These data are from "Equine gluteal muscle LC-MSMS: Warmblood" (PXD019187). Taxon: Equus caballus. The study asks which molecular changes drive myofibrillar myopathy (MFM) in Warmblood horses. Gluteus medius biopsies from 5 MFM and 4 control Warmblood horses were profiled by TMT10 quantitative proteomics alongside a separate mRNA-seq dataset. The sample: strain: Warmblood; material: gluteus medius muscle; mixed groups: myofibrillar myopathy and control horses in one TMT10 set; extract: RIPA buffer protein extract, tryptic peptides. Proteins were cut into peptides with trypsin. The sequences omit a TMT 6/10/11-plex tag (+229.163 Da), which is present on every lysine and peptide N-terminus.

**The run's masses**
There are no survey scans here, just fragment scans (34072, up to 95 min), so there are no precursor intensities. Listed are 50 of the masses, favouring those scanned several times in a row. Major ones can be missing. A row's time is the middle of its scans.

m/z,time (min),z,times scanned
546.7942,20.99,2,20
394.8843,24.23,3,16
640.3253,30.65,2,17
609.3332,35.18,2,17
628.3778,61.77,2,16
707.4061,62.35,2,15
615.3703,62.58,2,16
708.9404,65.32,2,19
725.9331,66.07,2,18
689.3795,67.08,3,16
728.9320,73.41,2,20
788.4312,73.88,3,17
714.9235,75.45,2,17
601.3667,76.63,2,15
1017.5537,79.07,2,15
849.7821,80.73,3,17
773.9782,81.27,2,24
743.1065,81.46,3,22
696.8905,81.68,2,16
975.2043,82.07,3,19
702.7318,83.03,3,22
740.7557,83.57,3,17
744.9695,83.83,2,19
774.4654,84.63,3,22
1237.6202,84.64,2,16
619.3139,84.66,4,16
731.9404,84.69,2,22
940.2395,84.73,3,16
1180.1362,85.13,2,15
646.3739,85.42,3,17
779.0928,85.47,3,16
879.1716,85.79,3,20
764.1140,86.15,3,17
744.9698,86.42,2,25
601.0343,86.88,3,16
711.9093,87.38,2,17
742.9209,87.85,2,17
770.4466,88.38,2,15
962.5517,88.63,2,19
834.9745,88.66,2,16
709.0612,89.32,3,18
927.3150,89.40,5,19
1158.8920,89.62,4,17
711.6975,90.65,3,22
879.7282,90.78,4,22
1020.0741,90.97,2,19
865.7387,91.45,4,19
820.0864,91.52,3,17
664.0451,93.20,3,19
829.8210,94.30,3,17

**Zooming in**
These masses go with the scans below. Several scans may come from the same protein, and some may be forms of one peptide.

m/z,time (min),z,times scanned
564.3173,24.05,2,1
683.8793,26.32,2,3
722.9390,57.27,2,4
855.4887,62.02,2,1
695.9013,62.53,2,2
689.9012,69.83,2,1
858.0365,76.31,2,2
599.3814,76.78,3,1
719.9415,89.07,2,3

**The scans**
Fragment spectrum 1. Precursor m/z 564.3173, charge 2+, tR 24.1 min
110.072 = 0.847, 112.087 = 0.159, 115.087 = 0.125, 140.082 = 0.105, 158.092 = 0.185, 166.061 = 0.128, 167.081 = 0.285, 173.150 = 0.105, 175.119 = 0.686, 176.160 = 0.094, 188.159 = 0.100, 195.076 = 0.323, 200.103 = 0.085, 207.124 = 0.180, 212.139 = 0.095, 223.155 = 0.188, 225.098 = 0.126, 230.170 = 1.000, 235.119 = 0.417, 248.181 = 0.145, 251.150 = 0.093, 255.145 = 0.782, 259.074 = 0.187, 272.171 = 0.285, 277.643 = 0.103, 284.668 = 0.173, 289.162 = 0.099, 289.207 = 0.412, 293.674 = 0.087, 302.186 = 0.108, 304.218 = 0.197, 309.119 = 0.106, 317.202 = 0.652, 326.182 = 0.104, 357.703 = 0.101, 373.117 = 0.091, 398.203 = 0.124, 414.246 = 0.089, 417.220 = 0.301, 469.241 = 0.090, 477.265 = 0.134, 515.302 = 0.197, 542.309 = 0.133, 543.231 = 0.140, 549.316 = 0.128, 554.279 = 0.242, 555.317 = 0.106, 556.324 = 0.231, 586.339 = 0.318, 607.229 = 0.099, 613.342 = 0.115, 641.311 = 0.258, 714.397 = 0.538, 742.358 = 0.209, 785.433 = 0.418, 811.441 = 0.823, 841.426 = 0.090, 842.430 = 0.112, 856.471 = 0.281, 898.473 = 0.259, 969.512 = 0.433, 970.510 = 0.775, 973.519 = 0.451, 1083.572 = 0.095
Peak labels:
y1 +R	175.119
y2 +P	272.171
y4 +AA	414.246
y5 +Q	542.309
y6 +A	613.342
y8 +PT	811.441
b1 +S	317.202
b3 +PT	515.302
b4 +A	586.339
b5 +Q	714.397
b6 +A	785.433
b7 +A	856.471
y1-NH3	158.092
y2-NH3	255.145
y3-NH3	326.182
a1	289.207
precursor-H2O(2+)	555.317
int. PTAQ	398.203
int. PTAQA	469.241
R-NH3 immonium	112.087
intact tag	230.170
Peptide: SPTAQAAPR [very strong, 99%]
Protein: KH domain-containing RNA-binding protein QKI (QKI, A0A3Q2HQU3)

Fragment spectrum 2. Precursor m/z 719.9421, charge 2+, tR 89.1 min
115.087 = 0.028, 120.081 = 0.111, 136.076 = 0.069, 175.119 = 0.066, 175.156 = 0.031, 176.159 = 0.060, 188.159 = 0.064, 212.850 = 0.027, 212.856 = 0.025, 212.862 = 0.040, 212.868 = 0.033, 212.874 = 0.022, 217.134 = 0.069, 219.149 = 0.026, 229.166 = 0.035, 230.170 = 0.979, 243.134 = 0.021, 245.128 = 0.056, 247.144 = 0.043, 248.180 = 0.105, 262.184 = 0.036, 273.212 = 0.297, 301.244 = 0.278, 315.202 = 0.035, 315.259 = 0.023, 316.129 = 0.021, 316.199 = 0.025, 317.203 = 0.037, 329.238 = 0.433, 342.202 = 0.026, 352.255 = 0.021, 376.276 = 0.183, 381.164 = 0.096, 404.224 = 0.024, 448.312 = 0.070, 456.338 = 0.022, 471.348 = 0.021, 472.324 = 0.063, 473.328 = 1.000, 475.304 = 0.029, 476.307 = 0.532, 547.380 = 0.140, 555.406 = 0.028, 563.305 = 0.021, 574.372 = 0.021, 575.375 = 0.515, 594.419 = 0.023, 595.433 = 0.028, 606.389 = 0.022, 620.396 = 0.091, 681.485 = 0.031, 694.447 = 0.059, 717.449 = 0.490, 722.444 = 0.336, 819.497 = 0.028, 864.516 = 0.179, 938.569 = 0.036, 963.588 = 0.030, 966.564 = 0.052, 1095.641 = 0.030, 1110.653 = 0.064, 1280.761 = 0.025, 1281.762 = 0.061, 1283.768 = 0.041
Peak labels:
y1 +K	376.276
y2 +P	473.328
y3 +F	620.396
y4 +P	717.449
y5 +F	864.516
y6 +V	963.588
y7 +F	1110.653
b1 +V	329.238
b2 +F	476.307
b3 +V	575.375
b4 +F	722.444
b5 +P	819.497
b6 +F	966.564
a1	301.244
a2	448.312
a3	547.380
a4	694.447
a6	938.569
int. FP-CO	217.134
int. FV-CO	219.149
int. FP	245.128
int. FV	247.144
F immonium	120.081
intact tag	230.170
Peptide: VFVFPFPK [very strong, 99%]
Protein: Fetuin B (FETUB, F6RRV1)

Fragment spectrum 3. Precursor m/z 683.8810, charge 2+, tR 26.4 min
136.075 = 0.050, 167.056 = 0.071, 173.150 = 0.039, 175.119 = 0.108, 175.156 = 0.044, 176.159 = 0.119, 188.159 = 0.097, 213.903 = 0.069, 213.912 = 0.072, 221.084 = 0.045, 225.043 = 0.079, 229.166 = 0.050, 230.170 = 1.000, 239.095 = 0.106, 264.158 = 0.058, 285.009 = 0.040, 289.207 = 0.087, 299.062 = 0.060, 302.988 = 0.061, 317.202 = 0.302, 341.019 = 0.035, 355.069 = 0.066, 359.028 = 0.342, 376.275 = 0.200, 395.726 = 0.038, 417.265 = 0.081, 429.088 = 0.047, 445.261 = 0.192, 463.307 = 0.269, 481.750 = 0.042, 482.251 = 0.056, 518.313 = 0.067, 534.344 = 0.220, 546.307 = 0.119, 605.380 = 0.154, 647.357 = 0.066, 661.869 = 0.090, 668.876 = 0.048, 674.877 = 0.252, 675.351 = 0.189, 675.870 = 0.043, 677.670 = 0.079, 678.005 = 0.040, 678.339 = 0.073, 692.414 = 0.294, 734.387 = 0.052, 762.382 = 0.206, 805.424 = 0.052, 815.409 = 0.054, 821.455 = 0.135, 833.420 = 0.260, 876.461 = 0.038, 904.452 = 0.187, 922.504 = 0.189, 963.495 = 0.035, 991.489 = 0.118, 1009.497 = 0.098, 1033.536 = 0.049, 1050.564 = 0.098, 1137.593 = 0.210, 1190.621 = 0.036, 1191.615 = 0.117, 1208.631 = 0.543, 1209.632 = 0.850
Peak labels:
y1 +K	376.275
y2 +S	463.307
y3 +A	534.344
y4 +A	605.380
y5 +S	692.414
y6 +E	821.455
y7 +T	922.504
y8 +Q	1050.564
b1 +S	317.202
b2 +Q	445.261
b3 +T	546.307
b4 +E	675.351
b5 +S	762.382
b6 +A	833.420
b7 +A	904.452
b8 +S	991.489
y8-NH3	1033.536
b6-H2O	815.409
a1	289.207
a2	417.265
a3	518.313
a4	647.357
a5	734.387
a6	805.424
a7	876.461
a8	963.495
precursor-H2O(2+)	674.877
intact tag	230.170
Peptide: SQTESAASK [very strong, 99%]
Protein: Fetuin B (FETUB, F6RRV1)

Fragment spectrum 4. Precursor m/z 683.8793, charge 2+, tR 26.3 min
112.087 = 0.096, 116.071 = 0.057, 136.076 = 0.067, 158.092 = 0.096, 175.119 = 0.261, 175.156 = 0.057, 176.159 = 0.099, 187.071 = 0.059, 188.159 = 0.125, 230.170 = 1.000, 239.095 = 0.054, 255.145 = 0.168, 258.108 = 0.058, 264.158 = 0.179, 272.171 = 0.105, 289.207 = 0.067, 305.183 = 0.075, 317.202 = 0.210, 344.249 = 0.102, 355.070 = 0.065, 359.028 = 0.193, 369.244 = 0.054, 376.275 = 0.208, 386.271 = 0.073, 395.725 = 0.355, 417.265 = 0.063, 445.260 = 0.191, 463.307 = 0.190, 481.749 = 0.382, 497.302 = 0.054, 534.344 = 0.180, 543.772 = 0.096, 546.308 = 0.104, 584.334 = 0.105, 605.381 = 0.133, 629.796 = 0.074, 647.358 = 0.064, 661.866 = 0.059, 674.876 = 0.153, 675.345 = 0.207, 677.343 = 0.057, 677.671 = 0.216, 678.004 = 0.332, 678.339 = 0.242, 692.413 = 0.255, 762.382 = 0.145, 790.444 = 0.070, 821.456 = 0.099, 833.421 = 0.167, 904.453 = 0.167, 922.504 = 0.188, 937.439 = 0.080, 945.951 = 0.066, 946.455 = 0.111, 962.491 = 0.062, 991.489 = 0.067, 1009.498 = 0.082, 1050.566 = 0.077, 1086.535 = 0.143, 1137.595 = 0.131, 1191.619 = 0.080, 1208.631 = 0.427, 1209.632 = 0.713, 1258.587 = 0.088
Same precursor as scan 3 and at about the same time. The peaks in common include scan 3's y1, y2, y3, y4, y5, y6, y7 and y8.
Peak labels:
y1 +K	376.275
y2 +S	463.307
y3 +A	534.344
y4 +A	605.381
y5 +S	692.413
y6 +E	821.456
y7 +T	922.504
y8 +Q	1050.566
b1 +S	317.202
b2 +Q	445.260
b3 +T	546.308
b4 +E	675.345
b5 +S	762.382
b6 +A	833.421
b7 +A	904.453
b8 +S	991.489
a1	289.207
a2	417.265
a4	647.358
precursor-H2O(2+)	674.876
intact tag	230.170
Peptide: SQTESAASK [very strong, 99%]
Protein: Fetuin B (FETUB, F6RRV1)

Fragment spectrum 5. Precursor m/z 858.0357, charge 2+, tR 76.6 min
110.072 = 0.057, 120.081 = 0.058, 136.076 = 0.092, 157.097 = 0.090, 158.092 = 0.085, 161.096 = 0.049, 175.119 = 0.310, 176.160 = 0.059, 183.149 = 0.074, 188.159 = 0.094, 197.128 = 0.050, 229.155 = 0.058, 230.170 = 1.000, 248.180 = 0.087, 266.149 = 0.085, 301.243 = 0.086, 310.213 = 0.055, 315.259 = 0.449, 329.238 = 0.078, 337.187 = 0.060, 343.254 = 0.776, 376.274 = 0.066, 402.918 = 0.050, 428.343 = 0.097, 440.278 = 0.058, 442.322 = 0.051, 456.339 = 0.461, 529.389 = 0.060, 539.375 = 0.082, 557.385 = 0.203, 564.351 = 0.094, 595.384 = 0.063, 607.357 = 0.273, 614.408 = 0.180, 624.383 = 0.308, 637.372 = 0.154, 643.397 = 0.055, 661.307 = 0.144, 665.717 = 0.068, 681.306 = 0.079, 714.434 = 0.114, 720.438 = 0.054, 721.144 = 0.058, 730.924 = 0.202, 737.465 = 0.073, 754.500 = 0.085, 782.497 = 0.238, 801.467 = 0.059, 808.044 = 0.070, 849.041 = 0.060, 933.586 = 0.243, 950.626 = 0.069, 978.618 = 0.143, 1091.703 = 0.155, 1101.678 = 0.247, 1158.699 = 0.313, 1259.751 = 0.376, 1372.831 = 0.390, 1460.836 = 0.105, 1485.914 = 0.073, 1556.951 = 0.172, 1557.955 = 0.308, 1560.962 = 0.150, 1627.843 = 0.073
Peak labels:
y1 +R	175.119
y6	624.383
y7 +L	737.465
y9 +PV	933.586
y11 +PA	1101.678
y12 +G	1158.699
y13 +T	1259.751
y14 +I	1372.831
b1 +I	343.254
b2 +I	456.339
b3 +T	557.385
b4 +G	614.408
b6 +PA	782.497
b8 +PV	978.618
b9 +L	1091.703
y1-NH3	158.092
y6-NH3	607.357
y7-NH3	720.438
b3-H2O	539.375
a1	315.259
a2	428.343
a3	529.389
a6	754.500
a8	950.626
precursor-H2O(2+)	849.041
int. PV	197.128
int. PAP	266.149
int. PVL	310.213
int. PPAA	337.187
intact tag	230.170
Peptide: IITGPAPVLPPAALR [very strong, 99%]
Protein: KH domain-containing RNA-binding protein QKI (QKI, A0A3Q2HQU3)

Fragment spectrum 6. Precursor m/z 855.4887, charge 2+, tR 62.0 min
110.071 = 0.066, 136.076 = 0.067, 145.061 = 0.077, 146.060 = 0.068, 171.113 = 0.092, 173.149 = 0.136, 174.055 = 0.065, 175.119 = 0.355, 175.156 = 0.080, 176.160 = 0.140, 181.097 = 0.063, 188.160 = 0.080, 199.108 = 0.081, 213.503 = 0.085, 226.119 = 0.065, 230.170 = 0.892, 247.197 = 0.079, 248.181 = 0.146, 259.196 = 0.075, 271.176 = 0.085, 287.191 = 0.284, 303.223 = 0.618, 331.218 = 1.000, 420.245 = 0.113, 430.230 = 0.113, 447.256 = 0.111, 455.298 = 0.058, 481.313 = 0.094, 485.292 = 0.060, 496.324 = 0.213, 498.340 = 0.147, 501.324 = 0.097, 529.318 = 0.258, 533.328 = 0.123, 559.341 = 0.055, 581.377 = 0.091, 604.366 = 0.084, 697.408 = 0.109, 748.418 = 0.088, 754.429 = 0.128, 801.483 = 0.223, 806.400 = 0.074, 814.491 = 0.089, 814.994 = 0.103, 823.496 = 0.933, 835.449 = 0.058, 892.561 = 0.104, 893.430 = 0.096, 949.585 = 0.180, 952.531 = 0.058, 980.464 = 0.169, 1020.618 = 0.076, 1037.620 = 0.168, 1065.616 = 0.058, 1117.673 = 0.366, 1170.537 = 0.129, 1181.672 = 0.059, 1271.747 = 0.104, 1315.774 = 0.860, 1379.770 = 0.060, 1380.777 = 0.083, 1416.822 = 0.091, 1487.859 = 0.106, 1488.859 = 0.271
Peak labels:
y1 +R	175.119
y4 +PLI	498.340
y11	1181.672
y13 +PT	1379.770
b1 +T	331.218
b3 +PT	529.318
b5 +PA	697.408
b6 +G	754.429
b8 +PT	952.531
b9 +I	1065.616
y2-NH3	271.176
y4-NH3	481.313
y5-CH4SO	581.377
y8-CH4SO	892.561
y9-CH4SO	949.585
y10-CH4SO	1020.618
y11-CH4SO	1117.673
y13-CH4SO	1315.774
a1	303.223
a3	501.324
a9	1037.620
precursor-CH4SO(2+)	823.496
int. PAG	226.119
intact tag	230.170
y13+i	1380.777
Peptide: TPTPAGPTIM(ox)PLIR [very strong, 99%]
Protein: KH domain-containing RNA-binding protein QKI (QKI, A0A3Q2HQU3)

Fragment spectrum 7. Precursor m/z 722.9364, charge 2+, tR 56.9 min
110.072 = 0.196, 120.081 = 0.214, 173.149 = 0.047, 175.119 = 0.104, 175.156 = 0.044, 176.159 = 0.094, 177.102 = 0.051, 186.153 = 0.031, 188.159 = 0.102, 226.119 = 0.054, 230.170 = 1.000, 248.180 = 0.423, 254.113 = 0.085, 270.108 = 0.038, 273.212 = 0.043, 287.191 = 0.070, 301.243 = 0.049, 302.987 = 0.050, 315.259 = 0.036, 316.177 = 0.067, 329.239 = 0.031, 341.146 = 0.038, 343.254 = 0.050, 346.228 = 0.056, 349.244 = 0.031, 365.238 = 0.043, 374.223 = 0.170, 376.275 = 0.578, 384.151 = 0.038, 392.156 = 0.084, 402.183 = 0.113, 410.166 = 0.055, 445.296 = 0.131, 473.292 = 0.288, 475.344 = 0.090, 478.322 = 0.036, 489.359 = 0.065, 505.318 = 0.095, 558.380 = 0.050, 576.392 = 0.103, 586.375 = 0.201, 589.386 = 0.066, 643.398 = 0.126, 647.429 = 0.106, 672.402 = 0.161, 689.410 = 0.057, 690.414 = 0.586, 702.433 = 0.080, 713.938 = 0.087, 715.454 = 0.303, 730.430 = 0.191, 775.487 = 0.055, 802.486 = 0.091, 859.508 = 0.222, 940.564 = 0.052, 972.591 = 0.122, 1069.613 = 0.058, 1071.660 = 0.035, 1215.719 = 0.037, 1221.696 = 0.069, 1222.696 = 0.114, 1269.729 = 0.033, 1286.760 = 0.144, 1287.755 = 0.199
Peak labels:
y1 +K	376.275
y2 +E	505.318
y4 +PL	715.454
y5 +S	802.486
y6 +G	859.508
y7 +I	972.591
y8 +V	1071.660
b1 +G	287.191
b2 +S	374.223
b3 +V	473.292
b4 +I	586.375
b5 +G	643.398
b6 +S	730.430
b8 +PL	940.564
b9 +E	1069.613
a2	346.228
a3	445.296
a4	558.380
a6	702.433
precursor-H2O(2+)	713.938
intact tag	230.170
Peptide: GSVIGSPLEK [very strong, 99%]
Protein: Fetuin B (FETUB, F6RRV1)

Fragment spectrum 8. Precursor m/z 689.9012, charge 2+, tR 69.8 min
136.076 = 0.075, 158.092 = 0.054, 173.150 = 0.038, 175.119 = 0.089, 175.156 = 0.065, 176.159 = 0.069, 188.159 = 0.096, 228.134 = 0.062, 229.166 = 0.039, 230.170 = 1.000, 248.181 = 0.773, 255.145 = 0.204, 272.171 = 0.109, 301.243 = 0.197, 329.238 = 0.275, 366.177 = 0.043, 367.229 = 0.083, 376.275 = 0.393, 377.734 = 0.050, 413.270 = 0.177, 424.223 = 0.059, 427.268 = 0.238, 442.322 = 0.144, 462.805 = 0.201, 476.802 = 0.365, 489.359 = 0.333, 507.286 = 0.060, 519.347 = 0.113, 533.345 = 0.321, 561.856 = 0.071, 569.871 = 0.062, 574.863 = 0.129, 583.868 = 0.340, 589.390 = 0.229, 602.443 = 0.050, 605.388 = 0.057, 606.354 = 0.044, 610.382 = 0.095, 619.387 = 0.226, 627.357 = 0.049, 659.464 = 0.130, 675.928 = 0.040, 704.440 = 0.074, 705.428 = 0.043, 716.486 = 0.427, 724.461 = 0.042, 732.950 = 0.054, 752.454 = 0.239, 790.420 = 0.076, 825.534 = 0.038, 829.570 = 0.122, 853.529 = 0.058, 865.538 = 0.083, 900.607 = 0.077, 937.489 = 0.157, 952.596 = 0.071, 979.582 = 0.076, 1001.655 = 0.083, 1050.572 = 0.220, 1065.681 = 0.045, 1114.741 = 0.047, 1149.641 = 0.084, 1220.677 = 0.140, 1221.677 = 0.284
Peak labels:
y1 +R	175.119
y2 +P	272.171
y5 +INQ	627.357
y6 +Y	790.420
y7 +F	937.489
y8 +I	1050.572
b1 +V	329.238
b2 +I	442.322
b3 +F	589.390
b4 +Y	752.454
b5 +I	865.538
b6 +N	979.582
y1-NH3	158.092
y2-NH3	255.145
a1	301.243
a4	724.461
int. IFY	424.223
Y immonium	136.076
intact tag	230.170
Peptide: VIFYINQPR [very strong, 99%]
Protein: Fetuin B (FETUB, F6RRV1)

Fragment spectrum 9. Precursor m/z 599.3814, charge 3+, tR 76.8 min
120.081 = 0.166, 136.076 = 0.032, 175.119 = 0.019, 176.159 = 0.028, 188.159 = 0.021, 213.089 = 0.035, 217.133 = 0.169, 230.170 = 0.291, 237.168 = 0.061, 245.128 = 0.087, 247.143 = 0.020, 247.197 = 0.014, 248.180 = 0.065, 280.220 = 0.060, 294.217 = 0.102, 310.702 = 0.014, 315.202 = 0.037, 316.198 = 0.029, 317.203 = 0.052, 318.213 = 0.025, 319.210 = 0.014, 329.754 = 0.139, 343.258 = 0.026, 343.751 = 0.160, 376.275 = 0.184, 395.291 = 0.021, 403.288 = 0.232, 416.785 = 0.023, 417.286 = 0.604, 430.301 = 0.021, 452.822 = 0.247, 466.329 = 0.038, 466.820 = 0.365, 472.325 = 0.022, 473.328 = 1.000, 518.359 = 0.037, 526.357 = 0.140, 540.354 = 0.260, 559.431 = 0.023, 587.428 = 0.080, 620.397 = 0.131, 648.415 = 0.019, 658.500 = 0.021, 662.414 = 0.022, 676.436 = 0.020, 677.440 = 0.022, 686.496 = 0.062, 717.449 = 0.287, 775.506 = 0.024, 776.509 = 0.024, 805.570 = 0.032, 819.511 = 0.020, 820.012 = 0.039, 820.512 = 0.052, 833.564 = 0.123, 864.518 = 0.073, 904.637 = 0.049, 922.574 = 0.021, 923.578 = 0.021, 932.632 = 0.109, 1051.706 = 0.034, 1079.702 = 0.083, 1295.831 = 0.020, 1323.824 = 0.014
Relative to scan 2, the neutral mass is about 357.25 Da heavier. Shared peaks include scan 2's y1, y2, y3, y4 and y5. Shifted by that mass: that scan's b1 to 686.496 (b2 here), b2 to 833.564 (b3 here), b3 to 932.632 (b4 here), b4 to 1079.702 (b5 here), b6 to 1323.824 (b7 here).
Peak labels:
y1 +K	376.275
y2 +P	473.328
y2(2+)	237.168
y3 +F	620.397
y3(2+)	310.702
y4 +P	717.449
y5 +F	864.518
b1 +K	587.428
b1(2+)	294.217
b2 +V	686.496
b2(2+)	343.751
b3 +F	833.564
b3(2+)	417.286
b4 +V	932.632
b4(2+)	466.820
b5 +F	1079.702
b5(2+)	540.354
b7 +PF	1323.824
b7(2+)	662.414
a1	559.431
a2	658.500
a3	805.570
a4	904.637
a5	1051.706
a7	1295.831
int. FP-CO	217.133
int. FP	245.128
int. VF	247.143
F immonium	120.081
intact tag	230.170
Peptide: KVFVFPFPK [very strong, 99%]
Protein: Fetuin B (FETUB, F6RRV1)

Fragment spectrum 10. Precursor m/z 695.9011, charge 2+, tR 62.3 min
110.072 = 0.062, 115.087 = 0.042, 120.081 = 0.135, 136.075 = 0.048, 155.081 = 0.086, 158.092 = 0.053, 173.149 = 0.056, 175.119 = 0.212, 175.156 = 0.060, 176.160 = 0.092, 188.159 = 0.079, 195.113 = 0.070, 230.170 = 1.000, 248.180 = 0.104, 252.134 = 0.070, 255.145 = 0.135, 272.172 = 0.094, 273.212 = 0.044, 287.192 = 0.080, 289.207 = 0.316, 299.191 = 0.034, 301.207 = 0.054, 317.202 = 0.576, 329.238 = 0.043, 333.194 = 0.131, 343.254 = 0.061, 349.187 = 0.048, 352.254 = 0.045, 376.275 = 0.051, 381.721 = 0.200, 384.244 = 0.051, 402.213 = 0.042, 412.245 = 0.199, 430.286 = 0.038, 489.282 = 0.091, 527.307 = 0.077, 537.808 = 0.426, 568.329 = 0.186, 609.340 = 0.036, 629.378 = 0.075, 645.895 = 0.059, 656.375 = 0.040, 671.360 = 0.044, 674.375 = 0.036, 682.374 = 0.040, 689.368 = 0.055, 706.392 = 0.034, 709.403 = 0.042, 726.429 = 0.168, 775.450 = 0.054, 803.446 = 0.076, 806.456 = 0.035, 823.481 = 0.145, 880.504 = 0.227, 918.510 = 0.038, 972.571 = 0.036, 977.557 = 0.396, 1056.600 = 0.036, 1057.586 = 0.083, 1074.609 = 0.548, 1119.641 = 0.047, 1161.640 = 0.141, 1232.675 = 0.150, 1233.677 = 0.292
Peak labels:
y1 +R	175.119
y2 +P	272.172
y5 +PLF	629.378
y6 +P	726.429
y7 +P	823.481
y7(2+)	412.245
y8 +G	880.504
y9 +P	977.557
y9(2+)	489.282
y10 +P	1074.609
y10(2+)	537.808
b1 +S	317.202
b4 +PPG	568.329
b8	972.571
b9 +F	1119.641
y1-NH3	158.092
y2-NH3	255.145
y3-NH3	402.213
y6-NH3	709.403
y7-NH3	806.456
y10-NH3	1057.586
a1	289.207
int. PG	155.081
int. PP	195.113
int. PPG	252.134
int. PPGP	349.187
F immonium	120.081
intact tag	230.170
Peptide: SPPGPPPLFPR [very strong, 99%]
Protein: Fetuin B (FETUB, F6RRV1)

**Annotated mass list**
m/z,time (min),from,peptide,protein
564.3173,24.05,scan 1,SPTAQAAPR,QKI
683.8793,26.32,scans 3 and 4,SQTESAASK,FETUB
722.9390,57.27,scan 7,GSVIGSPLEK,FETUB
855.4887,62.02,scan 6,TPTPAGPTIM(ox)PLIR,QKI
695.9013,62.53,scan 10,SPPGPPPLFPR,FETUB
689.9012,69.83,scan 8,VIFYINQPR,FETUB
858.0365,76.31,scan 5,IITGPAPVLPPAALR,QKI
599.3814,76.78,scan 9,KVFVFPFPK,FETUB
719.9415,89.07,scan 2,VFVFPFPK,FETUB

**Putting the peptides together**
- Scans 1, 5 and 6: 3 peptides of KH domain-containing RNA-binding protein QKI (QKI, A0A3Q2HQU3). These scans cover residues 211-248 of its 317 residues.
- Scans 2, 3, 4, 7, 8, 9 and 10: 6 peptides of Fetuin B (FETUB, F6RRV1). These scans cover residues 29-39, 124-132, 221-229, 245-254 and 341-349 of its 371 residues.